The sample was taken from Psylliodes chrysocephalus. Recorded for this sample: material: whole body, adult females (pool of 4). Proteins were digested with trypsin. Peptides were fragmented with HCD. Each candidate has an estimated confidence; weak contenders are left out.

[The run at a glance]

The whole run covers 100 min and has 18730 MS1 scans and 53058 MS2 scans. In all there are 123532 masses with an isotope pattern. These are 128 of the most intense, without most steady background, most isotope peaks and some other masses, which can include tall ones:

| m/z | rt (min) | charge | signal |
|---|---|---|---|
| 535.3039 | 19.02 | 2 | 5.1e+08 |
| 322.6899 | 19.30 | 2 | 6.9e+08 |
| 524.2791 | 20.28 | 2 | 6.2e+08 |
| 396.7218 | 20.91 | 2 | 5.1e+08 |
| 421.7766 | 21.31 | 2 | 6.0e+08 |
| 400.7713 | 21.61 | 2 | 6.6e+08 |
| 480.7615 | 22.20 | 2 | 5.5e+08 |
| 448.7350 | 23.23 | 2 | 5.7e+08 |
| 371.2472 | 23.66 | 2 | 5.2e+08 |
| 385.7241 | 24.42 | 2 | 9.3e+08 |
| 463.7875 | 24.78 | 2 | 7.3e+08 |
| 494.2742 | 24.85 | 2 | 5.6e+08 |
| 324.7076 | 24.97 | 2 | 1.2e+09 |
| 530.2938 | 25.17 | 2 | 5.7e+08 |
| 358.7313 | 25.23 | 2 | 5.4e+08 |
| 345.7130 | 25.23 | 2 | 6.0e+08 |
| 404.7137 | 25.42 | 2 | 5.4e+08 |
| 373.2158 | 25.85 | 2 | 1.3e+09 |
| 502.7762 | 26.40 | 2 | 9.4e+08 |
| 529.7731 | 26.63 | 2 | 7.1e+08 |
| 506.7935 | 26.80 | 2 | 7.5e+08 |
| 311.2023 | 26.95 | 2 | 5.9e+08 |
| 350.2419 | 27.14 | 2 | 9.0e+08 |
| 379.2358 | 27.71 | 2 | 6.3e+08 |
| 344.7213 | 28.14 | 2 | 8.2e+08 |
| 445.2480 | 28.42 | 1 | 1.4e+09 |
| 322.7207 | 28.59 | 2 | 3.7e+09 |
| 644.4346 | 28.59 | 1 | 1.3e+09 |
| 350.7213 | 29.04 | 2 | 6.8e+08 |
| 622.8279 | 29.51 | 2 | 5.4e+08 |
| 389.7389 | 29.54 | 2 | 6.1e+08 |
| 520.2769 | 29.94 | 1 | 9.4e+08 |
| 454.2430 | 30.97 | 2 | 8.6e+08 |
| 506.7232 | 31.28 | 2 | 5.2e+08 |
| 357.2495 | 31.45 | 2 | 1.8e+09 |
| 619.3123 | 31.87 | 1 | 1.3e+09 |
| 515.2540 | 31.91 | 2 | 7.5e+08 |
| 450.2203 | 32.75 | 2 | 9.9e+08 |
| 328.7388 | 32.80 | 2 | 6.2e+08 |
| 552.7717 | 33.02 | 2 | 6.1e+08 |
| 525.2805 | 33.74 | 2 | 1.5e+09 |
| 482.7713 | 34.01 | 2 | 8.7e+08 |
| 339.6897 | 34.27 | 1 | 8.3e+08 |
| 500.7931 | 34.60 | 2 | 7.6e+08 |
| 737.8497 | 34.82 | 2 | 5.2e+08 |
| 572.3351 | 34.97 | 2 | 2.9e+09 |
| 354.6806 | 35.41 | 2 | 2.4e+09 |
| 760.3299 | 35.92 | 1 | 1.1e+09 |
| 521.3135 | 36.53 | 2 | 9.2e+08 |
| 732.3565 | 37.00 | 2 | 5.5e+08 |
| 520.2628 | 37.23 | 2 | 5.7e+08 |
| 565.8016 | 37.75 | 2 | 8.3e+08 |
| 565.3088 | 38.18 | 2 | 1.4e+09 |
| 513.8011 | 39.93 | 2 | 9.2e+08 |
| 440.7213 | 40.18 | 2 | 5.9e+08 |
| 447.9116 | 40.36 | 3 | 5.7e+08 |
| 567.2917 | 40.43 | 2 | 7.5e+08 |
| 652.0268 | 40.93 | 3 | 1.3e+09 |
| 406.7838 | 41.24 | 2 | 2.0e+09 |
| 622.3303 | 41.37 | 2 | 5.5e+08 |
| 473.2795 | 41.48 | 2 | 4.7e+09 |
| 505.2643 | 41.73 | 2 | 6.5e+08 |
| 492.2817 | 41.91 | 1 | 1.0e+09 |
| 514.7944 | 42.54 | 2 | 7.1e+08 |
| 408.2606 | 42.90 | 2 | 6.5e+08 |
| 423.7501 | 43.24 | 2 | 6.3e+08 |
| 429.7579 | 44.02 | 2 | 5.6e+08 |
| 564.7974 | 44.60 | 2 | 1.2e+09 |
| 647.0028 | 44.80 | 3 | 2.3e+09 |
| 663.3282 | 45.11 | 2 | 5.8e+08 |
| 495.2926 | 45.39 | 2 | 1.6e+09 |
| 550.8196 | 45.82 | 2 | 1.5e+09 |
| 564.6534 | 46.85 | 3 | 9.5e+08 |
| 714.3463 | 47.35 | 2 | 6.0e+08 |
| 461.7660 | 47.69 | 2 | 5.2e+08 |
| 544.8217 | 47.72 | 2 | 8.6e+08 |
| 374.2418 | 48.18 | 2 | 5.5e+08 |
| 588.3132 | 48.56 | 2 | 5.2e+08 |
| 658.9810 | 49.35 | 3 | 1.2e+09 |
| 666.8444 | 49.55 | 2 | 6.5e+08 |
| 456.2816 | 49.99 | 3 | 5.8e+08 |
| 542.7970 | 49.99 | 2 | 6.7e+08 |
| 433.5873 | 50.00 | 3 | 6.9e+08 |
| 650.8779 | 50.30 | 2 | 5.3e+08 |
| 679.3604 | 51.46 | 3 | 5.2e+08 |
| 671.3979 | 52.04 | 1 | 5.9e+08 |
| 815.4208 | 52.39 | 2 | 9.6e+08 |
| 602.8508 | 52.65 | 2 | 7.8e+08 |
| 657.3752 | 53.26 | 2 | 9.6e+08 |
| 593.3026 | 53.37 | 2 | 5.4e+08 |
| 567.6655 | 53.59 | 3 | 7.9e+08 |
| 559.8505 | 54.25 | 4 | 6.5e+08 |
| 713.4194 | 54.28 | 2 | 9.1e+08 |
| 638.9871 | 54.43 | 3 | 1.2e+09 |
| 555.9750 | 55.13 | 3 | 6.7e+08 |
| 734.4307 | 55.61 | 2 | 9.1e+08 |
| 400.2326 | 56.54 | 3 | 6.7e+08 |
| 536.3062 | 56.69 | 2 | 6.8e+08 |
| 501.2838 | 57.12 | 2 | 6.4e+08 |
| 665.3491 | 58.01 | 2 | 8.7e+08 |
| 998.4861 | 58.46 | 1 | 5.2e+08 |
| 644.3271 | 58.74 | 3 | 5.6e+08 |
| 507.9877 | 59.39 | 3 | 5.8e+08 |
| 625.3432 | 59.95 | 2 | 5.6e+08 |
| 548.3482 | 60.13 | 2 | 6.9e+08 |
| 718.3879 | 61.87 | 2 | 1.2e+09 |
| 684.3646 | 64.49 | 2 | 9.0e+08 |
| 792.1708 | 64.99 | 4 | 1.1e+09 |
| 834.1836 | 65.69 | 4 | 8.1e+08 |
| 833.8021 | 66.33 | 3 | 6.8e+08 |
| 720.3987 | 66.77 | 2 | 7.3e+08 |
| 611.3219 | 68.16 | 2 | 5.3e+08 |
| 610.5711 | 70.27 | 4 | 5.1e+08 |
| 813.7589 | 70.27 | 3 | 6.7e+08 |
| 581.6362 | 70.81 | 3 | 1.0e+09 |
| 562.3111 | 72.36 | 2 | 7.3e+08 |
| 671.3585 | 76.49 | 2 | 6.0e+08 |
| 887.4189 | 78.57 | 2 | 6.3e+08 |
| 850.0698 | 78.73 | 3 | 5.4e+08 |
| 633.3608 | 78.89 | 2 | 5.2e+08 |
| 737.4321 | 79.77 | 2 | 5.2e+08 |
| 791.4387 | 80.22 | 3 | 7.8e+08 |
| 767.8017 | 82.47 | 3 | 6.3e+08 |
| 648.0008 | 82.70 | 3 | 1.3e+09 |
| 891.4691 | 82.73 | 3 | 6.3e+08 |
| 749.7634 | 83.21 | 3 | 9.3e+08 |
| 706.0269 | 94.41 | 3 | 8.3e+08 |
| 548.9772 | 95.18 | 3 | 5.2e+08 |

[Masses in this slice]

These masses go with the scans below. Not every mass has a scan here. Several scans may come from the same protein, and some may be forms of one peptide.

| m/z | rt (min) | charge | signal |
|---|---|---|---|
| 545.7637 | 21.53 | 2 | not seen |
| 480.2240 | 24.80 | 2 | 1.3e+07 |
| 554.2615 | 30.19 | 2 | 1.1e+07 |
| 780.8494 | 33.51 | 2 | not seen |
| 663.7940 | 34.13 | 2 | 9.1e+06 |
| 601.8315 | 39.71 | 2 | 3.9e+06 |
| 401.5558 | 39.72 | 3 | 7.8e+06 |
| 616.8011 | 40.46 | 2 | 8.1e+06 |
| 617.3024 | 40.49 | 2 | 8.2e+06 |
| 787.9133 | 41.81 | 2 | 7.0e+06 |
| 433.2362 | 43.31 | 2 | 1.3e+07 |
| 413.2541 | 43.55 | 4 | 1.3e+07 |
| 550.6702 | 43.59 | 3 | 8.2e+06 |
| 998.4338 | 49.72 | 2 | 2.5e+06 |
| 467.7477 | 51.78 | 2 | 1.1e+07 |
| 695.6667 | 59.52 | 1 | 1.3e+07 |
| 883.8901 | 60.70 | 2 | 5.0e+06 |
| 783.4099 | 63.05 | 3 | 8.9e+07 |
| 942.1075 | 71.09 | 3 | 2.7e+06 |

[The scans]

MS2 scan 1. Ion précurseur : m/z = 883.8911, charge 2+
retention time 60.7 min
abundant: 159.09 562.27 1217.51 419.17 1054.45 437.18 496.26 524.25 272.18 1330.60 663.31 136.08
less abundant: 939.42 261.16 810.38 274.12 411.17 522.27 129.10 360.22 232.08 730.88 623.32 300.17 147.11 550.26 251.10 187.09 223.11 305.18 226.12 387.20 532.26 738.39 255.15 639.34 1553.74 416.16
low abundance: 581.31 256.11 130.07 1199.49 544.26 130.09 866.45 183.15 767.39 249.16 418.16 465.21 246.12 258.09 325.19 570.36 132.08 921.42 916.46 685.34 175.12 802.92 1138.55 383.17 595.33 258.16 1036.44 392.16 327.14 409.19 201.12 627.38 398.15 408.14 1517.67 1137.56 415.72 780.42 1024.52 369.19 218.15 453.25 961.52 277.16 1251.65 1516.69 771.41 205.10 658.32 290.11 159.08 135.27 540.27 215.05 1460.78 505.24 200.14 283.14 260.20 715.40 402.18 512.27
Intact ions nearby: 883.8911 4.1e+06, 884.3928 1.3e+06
Interpreted peaks:
147.11	y1
218.15	y2
305.18	y3
465.21	y4
562.27	y5
663.31	y6
810.38	y7
939.42	y8
1054.45	y9
1217.51	y10
1330.60	y11
1516.69	y12
251.10	b2
437.18	b3
550.26	b4
129.10	y1-H2O
130.09	y1-NH3
200.14	y2-H2O
201.12	y2-NH3
544.26	y5-H2O
921.42	y8-H2O
1036.44	y9-H2O
419.17	b3-H2O
532.26	b4-H2O
223.11	a2
409.19	a3
522.27	a4
246.12	int(SW-CO)
249.16	int(IY-CO)
256.11	int(SW-H2O)
258.09	int(PC(+57.02))
272.18	int(WI-CO)
274.12	int(SW)
277.16	int(IY)
300.17	int(WI)
369.19	int(SWI-H2O)
387.20	int(SWI)
408.14	int(YDE)
416.16	int(PC(+57.02)SA)
136.08	Y immonium
159.09	W immonium
Interpretation: YSWIYDEFTPC(+57.02)SAK (confidence 0.99)
Protein: Papilin (PSYICH_LOCUS11658, A0A9P0D704)

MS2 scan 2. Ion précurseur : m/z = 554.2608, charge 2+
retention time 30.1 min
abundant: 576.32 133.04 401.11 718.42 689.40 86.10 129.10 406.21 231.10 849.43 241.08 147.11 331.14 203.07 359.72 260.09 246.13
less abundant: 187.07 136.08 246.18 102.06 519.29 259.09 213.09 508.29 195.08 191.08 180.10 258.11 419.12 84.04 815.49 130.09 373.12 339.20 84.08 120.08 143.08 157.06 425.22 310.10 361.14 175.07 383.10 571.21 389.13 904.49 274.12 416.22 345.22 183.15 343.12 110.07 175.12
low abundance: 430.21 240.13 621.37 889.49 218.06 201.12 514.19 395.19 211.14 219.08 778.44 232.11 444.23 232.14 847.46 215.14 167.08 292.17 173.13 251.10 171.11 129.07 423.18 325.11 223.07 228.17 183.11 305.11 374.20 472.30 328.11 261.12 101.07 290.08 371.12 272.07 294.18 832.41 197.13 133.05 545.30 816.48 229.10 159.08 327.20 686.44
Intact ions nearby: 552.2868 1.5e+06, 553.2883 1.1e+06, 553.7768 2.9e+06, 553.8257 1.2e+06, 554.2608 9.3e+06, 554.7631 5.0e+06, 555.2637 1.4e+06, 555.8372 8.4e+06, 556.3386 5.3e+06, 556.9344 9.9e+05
Interpreted peaks:
147.11	y1
246.18	y2
406.21	y3
519.29	y4
576.32	y5
689.40	y6
849.43	y7
425.22	y7^2
259.09	b2
419.12	b3
129.10	y1-H2O
130.09	y1-NH3
228.17	y2-H2O
832.41	y7-NH3
241.08	b2-H2O
401.11	b3-H2O
514.19	b4-H2O
571.21	b5-H2O
102.06	a1
231.10	a2
171.11	int(LG)
246.13	int(C(+57.02)L-CO)
272.07	int(EC(+57.02)-H2O)
274.12	int(C(+57.02)L)
290.08	int(EC(+57.02))
331.14	int(C(+57.02)LG)
430.21	int(GLC(+57.02)V)
444.23	int(C(+57.02)LGL)
84.04	E-H2O immonium
84.08	K-NH3 immonium
86.10	L/I immonium
133.04	C(cam) immonium
Interpretation: EEC(+57.02)LGLC(+57.02)VK (confidence 0.99)
Protein: Papilin (PSYICH_LOCUS11658, A0A9P0D704)

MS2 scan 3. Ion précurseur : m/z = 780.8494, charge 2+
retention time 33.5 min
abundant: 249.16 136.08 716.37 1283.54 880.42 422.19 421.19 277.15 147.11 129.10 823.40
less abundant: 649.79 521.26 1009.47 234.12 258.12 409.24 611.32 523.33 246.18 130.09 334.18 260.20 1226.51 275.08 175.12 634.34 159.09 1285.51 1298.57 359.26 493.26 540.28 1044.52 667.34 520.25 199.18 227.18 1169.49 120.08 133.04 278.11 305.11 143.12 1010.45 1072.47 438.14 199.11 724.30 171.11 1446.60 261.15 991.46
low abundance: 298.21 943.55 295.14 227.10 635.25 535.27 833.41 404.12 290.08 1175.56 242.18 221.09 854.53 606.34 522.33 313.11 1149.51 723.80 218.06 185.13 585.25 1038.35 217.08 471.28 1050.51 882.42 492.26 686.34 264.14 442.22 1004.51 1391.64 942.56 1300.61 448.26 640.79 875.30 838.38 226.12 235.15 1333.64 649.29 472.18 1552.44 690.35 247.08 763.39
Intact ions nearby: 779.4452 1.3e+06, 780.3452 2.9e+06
Interpreted peaks:
147.11	y1
246.18	y2
409.24	y3
540.28	y4
611.32	y5
823.40	y7
880.42	y8
1009.47	y9
1169.49	y10
585.25	y10^2
1226.51	y11
1283.54	y12
1446.60	y13
723.80	y13^2
277.15	b2
334.18	b3
129.10	y1-H2O
130.09	y1-NH3
991.46	y9-H2O
249.16	a2
218.06	int(GC(+57.02))
221.09	int(YG)
275.08	int(GGC(+57.02))
278.11	int(YGG)
290.08	int(C(+57.02)E)
404.12	int(GGC(+57.02)E)
438.14	int(YGGC(+57.02))
133.04	C(cam) immonium
136.08	Y immonium
Interpretation: IYGGC(+57.02)EGPDAMYVK at M+1 (confidence 0.99)
Protein: Elongin-C (PSYICH_LOCUS12074, A0A9P0CZW4)

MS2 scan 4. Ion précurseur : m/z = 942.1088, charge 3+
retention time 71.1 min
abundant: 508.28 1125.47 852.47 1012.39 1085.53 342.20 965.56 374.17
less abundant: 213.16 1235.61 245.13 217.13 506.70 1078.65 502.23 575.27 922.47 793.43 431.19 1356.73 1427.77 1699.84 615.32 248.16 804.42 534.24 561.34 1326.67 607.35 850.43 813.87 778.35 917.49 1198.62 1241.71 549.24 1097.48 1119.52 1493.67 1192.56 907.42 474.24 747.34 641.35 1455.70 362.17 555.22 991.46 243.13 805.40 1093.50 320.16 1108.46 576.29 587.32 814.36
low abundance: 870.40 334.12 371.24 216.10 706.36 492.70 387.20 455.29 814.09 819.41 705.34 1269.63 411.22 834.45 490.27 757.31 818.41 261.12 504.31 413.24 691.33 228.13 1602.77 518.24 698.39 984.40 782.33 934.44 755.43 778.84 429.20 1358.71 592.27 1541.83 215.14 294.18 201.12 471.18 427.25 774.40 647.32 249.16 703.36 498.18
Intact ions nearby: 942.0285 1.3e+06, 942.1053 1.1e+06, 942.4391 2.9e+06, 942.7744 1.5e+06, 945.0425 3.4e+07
Interpreted peaks:
248.16	y2
411.22	y3
508.28	y4
607.35	y5
793.43	y6
922.47	y7
1085.53	y8
1198.62	y9
1269.63	y10
1326.67	y11
1455.70	y12
1602.77	y13
1699.84	y14
850.43	y14^2
216.10	b2
471.18	b8^2
1012.39	b9
506.70	b9^2
1125.47	b10
870.40	b16^2
490.27	y4-H2O
498.18	b9-NH3^2
1108.46	b10-NH3
984.40	a9
1097.48	a10
362.17	int(PYT)
374.17	int(PFE)
431.19	int(PFEG)
502.23	int(PFEGA)
615.32	int(PFEGAL)
Interpretation: SQQC(+57.02)ADHNAIPFEGALYEWVPYTK (confidence 0.99)
Protein: Papilin (PSYICH_LOCUS11658, A0A9P0D704)
Looks chimeric with: VLELADYIIPGHGPIFK (2+), giving b2 213.16, y2 294.18, b3 342.20, b4 455.29, y5 561.34, b6 641.35, y6 698.39, b7 804.42, y8 852.47, y9 965.56, y10 1078.65, y11 1241.71, y12 1356.73, y13 1427.77

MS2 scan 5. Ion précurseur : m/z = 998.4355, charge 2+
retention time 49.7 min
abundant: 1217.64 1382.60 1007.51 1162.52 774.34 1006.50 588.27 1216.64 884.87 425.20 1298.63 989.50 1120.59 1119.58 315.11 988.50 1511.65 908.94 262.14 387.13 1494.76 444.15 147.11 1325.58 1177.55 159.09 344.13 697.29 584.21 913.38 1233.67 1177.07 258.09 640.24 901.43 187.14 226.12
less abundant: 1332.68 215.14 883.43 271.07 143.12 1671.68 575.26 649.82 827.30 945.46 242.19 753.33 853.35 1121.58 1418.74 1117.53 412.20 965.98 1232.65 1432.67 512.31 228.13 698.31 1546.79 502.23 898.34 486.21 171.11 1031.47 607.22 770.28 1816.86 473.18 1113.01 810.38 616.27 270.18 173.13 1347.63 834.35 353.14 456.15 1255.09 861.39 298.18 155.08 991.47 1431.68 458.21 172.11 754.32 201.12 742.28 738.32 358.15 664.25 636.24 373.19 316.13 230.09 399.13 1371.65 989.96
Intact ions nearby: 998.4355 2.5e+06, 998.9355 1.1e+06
Interpreted peaks:
147.11	y1
262.14	y2
425.20	y3
588.27	y4
774.34	y5
1162.52	y8
1325.58	y9
1382.60	y10
1511.65	y11
1671.68	y12
884.87	y13^2
913.38	y14^2
171.11	b2
228.13	b3
834.35	b8
143.12	a2
226.12	int(AGP)
315.11	int(GPC(+57.02))
387.13	int(PC(+57.02)E)
412.20	int(PQW)
444.15	int(GPC(+57.02)E)
575.26	int(YPQW)
607.22	int(PC(+57.02)EGY)
738.32	int(PQWYY)
770.28	int(PC(+57.02)EGYY)
853.35	int(PQWYYD)
159.09	W immonium
Interpretation: VAGPC(+57.02)EGYYPQWYYDK (confidence 0.99)
Protein: Papilin (PSYICH_LOCUS11658, A0A9P0D704)

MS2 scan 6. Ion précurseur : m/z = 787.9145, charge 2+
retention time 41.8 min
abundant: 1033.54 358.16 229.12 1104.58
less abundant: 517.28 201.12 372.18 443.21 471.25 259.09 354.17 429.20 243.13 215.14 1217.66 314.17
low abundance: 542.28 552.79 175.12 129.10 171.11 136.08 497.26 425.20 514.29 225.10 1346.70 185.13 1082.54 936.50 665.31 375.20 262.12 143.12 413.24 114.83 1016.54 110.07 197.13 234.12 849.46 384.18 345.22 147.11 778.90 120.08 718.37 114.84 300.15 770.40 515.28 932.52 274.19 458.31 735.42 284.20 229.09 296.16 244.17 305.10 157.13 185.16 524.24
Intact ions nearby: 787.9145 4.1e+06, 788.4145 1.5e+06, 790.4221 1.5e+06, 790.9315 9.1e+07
Interpreted peaks:
175.12	y1
274.19	y2
345.22	y3
458.31	y4
735.42	y6
849.46	y7
936.50	y8
1033.54	y9
517.28	y9^2
1104.58	y10
552.79	y10^2
1217.66	y11
1346.70	y12
229.12	b2
358.16	b3
471.25	b4
542.28	b5
201.12	a2
514.29	a5
143.12	int(AV-CO)
157.13	int(LA-CO)
171.11	int(AV)
185.13	int(LA)
215.14	int(EL-CO)
229.09	int(NN)
243.13	int(EL)
259.09	int(EE)
284.20	int(LAV)
296.16	int(ELA-H2O)
314.17	int(ELA)
354.17	int(EEL-H2O)
372.18	int(EEL)
136.08	Y immonium
Interpretation: VEELAPSNNYLAVR (confidence 0.99)
Protein: Papilin (PSYICH_LOCUS11658, A0A9P0D704)

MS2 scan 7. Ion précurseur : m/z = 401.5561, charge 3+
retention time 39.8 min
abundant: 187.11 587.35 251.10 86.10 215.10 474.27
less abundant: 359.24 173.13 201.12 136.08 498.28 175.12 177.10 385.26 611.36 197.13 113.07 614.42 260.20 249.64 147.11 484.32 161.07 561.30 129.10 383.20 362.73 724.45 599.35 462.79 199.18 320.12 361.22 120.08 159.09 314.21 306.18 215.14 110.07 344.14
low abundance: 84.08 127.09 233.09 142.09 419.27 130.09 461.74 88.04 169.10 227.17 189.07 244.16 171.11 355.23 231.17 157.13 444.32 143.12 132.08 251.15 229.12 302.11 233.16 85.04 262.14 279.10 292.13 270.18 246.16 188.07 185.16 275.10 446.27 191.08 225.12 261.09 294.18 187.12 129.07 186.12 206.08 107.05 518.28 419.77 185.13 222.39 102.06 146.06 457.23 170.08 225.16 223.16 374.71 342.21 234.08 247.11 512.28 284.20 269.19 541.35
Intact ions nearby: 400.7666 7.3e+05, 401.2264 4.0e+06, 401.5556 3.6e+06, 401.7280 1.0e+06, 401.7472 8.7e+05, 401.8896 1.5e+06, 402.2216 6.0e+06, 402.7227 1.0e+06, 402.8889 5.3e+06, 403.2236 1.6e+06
Interpreted peaks:
175.12	y1
361.22	y3
498.28	y4
249.64	y4^2
611.36	y5
306.18	y5^2
724.45	y6
362.73	y6^2
419.27	y7^2
462.79	y8^2
279.10	b2
261.09	b2-H2O
88.04	a1
251.10	a2
314.21	int(SLL)
86.10	L/I immonium
110.07	H immonium
136.08	Y immonium
Interpretation: DYSLLIHSVR (confidence 0.99)
Protein: Papilin (PSYICH_LOCUS11658, A0A9P0D704)

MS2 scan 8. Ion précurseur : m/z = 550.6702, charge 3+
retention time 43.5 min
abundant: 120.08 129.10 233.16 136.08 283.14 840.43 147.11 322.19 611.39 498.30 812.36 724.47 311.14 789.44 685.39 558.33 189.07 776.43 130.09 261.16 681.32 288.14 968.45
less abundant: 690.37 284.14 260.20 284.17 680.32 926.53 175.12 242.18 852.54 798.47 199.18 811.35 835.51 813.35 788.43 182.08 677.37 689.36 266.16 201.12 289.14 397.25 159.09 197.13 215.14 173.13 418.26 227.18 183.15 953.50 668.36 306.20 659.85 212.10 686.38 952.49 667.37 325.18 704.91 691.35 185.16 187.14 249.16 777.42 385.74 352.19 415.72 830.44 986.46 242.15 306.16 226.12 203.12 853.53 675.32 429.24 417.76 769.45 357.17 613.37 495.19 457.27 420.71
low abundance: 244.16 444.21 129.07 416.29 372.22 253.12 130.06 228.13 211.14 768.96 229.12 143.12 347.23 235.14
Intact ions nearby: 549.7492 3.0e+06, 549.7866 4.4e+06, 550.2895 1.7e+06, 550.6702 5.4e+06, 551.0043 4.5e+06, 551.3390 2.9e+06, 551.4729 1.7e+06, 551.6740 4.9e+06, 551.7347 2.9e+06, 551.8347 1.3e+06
Interpreted peaks:
147.11	y1
284.17	y2
397.25	y3
498.30	y4
611.39	y5
306.20	y5^2
724.47	y6
852.54	y7
704.91	y12^2
768.96	y13^2
242.18	b2
685.39	b6
798.47	b7
926.53	b8
129.10	y1-H2O
130.09	y1-NH3
266.16	y2-H2O
835.51	y7-NH3
417.76	y7-H2O^2
418.26	y7-NH3^2
667.37	b6-H2O
668.36	b6-NH3
352.19	int(TLH)
444.21	int(LDQS)
Interpretation: IKLDQSLQIITLHK (confidence 0.99)
Protein: Papilin (PSYICH_LOCUS11658, A0A9P0D704)

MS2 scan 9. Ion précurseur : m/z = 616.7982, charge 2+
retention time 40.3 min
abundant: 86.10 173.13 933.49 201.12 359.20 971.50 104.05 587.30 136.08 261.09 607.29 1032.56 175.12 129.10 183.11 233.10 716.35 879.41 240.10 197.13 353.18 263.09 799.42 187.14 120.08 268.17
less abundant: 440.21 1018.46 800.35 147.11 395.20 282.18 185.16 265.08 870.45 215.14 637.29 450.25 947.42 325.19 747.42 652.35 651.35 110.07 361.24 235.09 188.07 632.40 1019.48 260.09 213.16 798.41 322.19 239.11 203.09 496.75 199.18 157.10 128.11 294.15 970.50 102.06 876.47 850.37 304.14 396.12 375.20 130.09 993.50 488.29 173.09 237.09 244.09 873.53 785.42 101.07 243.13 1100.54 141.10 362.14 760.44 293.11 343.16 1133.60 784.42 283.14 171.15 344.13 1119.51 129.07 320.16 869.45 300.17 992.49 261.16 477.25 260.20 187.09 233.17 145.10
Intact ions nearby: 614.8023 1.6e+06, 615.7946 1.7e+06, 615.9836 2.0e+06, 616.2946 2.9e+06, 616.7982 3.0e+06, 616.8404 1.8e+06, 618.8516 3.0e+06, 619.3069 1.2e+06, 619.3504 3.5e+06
Interpreted peaks:
175.12	y1
359.20	y3
637.29	y5
800.35	y6
947.42	y7
1018.46	y8
1119.51	y9
215.14	b2
197.13	b2-H2O
268.17	b3-H2O
187.14	a2
320.16	int(TAF)
86.10	L/I immonium
120.08	F immonium
136.08	Y immonium
Interpretation: ITAFYYDPSR (confidence 0.99)
Protein: Papilin (PSYICH_LOCUS11658, A0A9P0D704)

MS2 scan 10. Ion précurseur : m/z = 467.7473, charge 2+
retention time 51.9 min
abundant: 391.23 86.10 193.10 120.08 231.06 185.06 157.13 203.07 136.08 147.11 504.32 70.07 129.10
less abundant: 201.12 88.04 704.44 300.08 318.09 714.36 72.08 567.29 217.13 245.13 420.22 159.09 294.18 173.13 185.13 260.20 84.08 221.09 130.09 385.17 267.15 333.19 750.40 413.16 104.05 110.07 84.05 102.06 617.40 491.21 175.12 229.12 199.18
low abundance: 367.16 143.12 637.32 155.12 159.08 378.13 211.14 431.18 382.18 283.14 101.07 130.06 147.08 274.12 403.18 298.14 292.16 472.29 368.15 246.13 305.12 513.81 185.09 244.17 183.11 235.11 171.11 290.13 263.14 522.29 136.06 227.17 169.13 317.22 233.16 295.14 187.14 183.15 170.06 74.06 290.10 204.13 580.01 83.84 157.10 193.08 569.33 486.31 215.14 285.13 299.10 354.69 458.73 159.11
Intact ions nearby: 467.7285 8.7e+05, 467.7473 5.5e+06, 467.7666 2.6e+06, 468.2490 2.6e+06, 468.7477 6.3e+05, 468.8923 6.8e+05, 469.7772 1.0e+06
Interpreted peaks:
147.11	y1
294.18	y2
391.23	y3
504.32	y4
617.40	y5
704.44	y6
231.06	b2
318.09	b3
431.18	b4
129.10	y1-H2O
130.09	y1-NH3
486.31	y4-H2O
300.08	b3-H2O
413.16	b4-H2O
88.04	a1
203.07	a2
290.10	a3
173.13	int(SI-CO)
183.11	int(SI-H2O)
183.15	int(IP-CO)
199.18	int(II-CO)
201.12	int(SI)
211.14	int(IP)
217.13	int(PF-CO)
227.17	int(II)
245.13	int(PF)
70.07	P immonium
84.08	K-NH3 immonium
86.10	L/I immonium
120.08	F immonium
Interpretation: DDSIIPFK (confidence 0.99)
Protein: Papilin (PSYICH_LOCUS11658, A0A9P0D704)

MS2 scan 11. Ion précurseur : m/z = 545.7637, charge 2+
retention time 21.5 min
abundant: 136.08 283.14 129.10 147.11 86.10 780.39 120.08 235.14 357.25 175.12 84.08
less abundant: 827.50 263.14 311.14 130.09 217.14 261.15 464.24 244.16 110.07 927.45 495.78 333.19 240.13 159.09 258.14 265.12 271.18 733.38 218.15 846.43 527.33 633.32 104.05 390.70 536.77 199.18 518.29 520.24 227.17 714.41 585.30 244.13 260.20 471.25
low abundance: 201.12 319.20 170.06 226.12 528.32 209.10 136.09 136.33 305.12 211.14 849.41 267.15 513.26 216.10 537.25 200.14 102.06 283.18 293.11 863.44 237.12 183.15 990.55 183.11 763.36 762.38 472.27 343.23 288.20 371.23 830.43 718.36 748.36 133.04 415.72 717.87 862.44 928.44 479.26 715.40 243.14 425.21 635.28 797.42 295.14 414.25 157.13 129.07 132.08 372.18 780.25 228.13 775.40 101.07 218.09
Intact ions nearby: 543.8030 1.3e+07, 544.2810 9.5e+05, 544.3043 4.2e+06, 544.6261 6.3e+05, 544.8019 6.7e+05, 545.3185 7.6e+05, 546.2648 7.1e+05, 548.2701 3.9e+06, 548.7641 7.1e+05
Interpreted peaks:
147.11	y1
261.15	y2
518.29	y4
633.32	y5
780.39	y6
390.70	y6^2
927.45	y7
464.24	y7^2
311.14	b2
129.10	y1-H2O
130.09	y1-NH3
243.14	y2-H2O
244.13	y2-NH3
372.18	y3-H2O
762.38	y6-H2O
763.36	y6-NH3
283.14	a2
536.77	p-H2O^2
537.25	p-NH3^2
240.13	int(KE-H2O)
258.14	int(KE)
267.15	int(FF-CO)
295.14	int(FF)
520.24	int(FDKE)
84.08	K-NH3 immonium
102.06	E immonium
120.08	F immonium
136.08	Y immonium
Interpretation: YFFDKENK (confidence 0.99)
Protein: Papilin (PSYICH_LOCUS11658, A0A9P0D704)

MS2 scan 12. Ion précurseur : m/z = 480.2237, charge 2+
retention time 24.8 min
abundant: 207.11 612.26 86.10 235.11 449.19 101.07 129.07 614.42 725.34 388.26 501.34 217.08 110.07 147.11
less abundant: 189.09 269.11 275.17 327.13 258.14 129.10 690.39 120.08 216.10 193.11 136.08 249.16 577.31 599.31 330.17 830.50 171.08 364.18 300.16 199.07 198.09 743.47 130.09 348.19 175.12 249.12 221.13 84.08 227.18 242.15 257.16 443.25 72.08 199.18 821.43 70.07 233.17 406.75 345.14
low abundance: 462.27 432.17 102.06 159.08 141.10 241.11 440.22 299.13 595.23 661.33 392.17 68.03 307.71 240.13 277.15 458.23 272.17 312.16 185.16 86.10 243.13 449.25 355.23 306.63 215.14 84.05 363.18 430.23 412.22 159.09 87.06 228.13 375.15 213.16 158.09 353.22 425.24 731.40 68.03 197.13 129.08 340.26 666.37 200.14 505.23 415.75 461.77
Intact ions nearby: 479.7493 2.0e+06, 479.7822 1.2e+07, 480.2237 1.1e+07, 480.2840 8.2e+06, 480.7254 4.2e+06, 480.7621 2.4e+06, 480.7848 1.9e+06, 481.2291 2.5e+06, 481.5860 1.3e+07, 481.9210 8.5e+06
Interpreted peaks:
175.12	y1
392.17	y3
449.19	y4
612.26	y5
306.63	y5^2
725.34	y6
363.18	y6^2
235.11	b2
348.19	b3
158.09	y1-NH3
375.15	y3-NH3
432.17	y4-NH3
595.23	y5-NH3
207.11	a2
249.16	int(IY-CO)
277.15	int(IY)
86.10	L/I immonium
120.08	F immonium
136.08	Y immonium
Interpretation: SFIYGGC(+57.02)R (confidence 0.98)
Protein: Papilin (PSYICH_LOCUS11658, A0A9P0D704)

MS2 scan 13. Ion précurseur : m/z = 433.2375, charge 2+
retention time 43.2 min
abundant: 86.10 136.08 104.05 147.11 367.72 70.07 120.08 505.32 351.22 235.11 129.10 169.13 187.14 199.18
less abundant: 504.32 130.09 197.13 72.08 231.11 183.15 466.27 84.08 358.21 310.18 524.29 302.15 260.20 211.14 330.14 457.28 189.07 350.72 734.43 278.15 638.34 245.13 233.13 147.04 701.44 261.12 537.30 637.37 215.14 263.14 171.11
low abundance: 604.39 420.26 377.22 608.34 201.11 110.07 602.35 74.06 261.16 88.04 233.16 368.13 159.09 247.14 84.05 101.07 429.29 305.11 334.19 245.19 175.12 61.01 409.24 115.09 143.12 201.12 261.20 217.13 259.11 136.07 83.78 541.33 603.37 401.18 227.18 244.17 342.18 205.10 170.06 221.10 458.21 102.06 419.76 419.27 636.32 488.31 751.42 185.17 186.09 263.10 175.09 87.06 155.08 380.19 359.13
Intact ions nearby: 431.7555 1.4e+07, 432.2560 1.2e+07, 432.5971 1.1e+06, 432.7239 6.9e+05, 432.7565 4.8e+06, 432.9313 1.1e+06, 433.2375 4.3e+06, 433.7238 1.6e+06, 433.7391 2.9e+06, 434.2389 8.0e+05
Interpreted peaks:
147.11	y1
278.15	y2
377.22	y3
524.29	y4
637.37	y5
734.43	y6
367.72	y6^2
342.18	b3
129.10	y1-H2O
130.09	y1-NH3
261.12	y2-NH3
201.11	a2
358.21	int(PIF)
457.28	int(PIFV)
70.07	P immonium
72.08	V immonium
84.08	K-NH3 immonium
86.10	L/I immonium
104.05	M immonium
120.08	F immonium
Interpretation: MPIFVMK (confidence 0.99)
Protein: AB hydrolase-1 domain-containing protein (PSYICH_LOCUS15651, A0A9P0D7Y3)

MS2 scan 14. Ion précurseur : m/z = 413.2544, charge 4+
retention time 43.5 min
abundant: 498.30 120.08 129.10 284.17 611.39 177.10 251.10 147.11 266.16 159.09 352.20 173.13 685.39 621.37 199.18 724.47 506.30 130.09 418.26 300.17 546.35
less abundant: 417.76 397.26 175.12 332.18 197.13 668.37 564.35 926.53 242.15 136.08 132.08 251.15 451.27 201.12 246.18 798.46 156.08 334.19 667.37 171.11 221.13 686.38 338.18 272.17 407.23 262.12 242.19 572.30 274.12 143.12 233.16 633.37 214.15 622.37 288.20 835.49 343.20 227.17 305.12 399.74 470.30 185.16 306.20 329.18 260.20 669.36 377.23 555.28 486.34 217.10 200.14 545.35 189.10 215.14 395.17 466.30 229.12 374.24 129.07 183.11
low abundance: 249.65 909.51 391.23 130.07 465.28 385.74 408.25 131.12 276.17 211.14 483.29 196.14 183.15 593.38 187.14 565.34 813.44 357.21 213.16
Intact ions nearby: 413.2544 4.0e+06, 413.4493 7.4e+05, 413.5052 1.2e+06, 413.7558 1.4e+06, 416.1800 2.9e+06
The same neutral mass as scan 8, at another charge and at about the same time. Recurring here: scan 8's b8, y1, y2, y3, y4, y5, y5^2 and y6.
Interpreted peaks:
147.11	y1
284.17	y2
397.26	y3
498.30	y4
249.65	y4^2
611.39	y5
306.20	y5^2
724.47	y6
242.19	b2
470.30	b4
685.39	b6
343.20	b6^2
798.46	b7
399.74	b7^2
926.53	b8
129.10	y1-H2O
130.09	y1-NH3
266.16	y2-H2O
593.38	y5-H2O
835.49	y7-NH3
417.76	y7-H2O^2
418.26	y7-NH3^2
667.37	b6-H2O
334.19	b6-H2O^2
391.23	b7-NH3^2
909.51	b8-NH3
329.18	int(QSL)
352.20	int(TLH)
357.21	int(KLD)
Interpretation: IKLDQSLQIITLHK (confidence 0.99)
Protein: Papilin (PSYICH_LOCUS11658, A0A9P0D704)

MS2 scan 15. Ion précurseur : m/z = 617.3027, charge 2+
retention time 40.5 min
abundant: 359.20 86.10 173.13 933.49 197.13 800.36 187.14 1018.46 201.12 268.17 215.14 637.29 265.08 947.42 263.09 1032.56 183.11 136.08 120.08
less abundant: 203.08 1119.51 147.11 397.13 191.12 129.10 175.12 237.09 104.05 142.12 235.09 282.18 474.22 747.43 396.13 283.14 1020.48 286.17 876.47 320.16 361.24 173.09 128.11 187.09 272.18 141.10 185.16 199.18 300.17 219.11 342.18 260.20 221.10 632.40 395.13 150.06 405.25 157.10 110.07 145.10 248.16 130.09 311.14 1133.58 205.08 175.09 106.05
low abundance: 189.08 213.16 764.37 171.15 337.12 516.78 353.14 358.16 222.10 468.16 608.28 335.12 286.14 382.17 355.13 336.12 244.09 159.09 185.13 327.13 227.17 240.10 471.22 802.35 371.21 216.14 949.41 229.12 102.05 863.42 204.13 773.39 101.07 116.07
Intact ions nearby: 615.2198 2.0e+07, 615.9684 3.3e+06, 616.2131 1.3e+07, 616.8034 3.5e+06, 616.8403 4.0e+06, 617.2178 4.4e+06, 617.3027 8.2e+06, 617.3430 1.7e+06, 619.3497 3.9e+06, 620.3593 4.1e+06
Interpreted peaks:
175.12	y1
359.20	y3
637.29	y5
800.36	y6
947.42	y7
1018.46	y8
1119.51	y9
215.14	b2
286.17	b3
342.18	y3-NH3
197.13	b2-H2O
268.17	b3-H2O
187.14	a2
608.28	p-NH3^2
145.10	int(TA-CO)
173.09	int(TA)
191.12	int(AF-CO)
219.11	int(AF)
311.14	int(FY)
320.16	int(TAF)
86.10	L/I immonium
120.08	F immonium
136.08	Y immonium
Interpretation: ITAFYYDPSR at M+1 (confidence 0.99)
Protein: Papilin (PSYICH_LOCUS11658, A0A9P0D704)

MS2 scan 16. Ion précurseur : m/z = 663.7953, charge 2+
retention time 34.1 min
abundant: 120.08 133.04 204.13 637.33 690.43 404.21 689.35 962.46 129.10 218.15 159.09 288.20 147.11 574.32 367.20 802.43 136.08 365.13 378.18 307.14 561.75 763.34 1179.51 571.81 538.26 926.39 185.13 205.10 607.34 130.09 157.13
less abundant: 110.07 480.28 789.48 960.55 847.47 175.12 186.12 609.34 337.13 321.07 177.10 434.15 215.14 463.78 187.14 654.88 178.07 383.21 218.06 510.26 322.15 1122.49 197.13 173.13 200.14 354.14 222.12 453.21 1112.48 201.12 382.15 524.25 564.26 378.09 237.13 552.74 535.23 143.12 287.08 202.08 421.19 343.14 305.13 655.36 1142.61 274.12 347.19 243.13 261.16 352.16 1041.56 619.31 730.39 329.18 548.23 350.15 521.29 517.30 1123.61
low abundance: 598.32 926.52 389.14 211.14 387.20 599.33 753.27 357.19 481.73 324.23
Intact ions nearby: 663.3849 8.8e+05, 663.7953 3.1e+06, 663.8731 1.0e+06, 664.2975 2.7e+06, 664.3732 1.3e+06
Interpreted peaks:
147.11	y1
218.15	y2
347.19	y3
404.21	y4
517.30	y5
574.32	y6
689.35	y7
802.43	y8
962.46	y9
481.73	y9^2
1122.49	y10
561.75	y10^2
1179.51	y11
205.10	b2
365.13	b3
753.27	b6
129.10	y1-H2O
130.09	y1-NH3
200.14	y2-H2O
201.12	y2-NH3
329.18	y3-H2O
552.74	y10-H2O^2
177.10	a2
337.13	a3
378.09	int(GC(+57.02)C(+57.02))
120.08	F immonium
133.04	C(cam) immonium
Interpretation: FGC(+57.02)C(+57.02)LDGIGEAK (confidence 0.99)
Protein: Papilin (PSYICH_LOCUS11658, A0A9P0D704)

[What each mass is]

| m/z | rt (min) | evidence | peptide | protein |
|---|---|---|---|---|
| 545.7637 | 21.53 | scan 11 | YFFDKENK | Papilin (A0A9P0D704) |
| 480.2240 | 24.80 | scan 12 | SFIYGGC(+57.02)R | Papilin (A0A9P0D704) |
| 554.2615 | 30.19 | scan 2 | EEC(+57.02)LGLC(+57.02)VK | Papilin (A0A9P0D704) |
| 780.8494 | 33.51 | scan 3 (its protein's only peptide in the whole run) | IYGGC(+57.02)EGPDAMYVK at M+1 | Elongin-C (A0A9P0CZW4) (rests on one peptide) |
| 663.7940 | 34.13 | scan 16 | FGC(+57.02)C(+57.02)LDGIGEAK | Papilin (A0A9P0D704) |
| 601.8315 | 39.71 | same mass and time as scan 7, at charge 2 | DYSLLIHSVR | Papilin (A0A9P0D704) |
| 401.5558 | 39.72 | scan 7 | DYSLLIHSVR | Papilin (A0A9P0D704) |
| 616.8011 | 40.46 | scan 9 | ITAFYYDPSR | Papilin (A0A9P0D704) |
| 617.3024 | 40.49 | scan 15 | ITAFYYDPSR at M+1 | Papilin (A0A9P0D704) |
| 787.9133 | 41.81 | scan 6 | VEELAPSNNYLAVR | Papilin (A0A9P0D704) |
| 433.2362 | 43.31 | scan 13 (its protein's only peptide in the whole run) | MPIFVMK | AB hydrolase-1 domain-containing protein (A0A9P0D7Y3) (rests on one peptide) |
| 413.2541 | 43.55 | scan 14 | IKLDQSLQIITLHK | Papilin (A0A9P0D704) |
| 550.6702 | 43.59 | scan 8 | IKLDQSLQIITLHK | Papilin (A0A9P0D704) |
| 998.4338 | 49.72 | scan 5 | VAGPC(+57.02)EGYYPQWYYDK | Papilin (A0A9P0D704) |
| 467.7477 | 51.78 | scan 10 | DDSIIPFK | Papilin (A0A9P0D704) |
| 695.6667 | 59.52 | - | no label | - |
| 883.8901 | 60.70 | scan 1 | YSWIYDEFTPC(+57.02)SAK | Papilin (A0A9P0D704) |
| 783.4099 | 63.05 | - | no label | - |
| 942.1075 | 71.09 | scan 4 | SQQC(+57.02)ADHNAIPFEGALYEWVPYTK | Papilin (A0A9P0D704) |

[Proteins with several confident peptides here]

- Scans 1, 2, 4, 5, 6, 7, 8, 9, 10, 11, 12, 14, 15 and 16: 12 peptides of Papilin (PSYICH_LOCUS11658, A0A9P0D704). These scans cover residues 158-181, 283-296, 379-392, 1623-1634, 1716-1731, 1755-1763, 1786-1793, 1997-2004, 2112-2121, 2487-2500, 2573-2580 and 2589-2598 of its 2867 residues.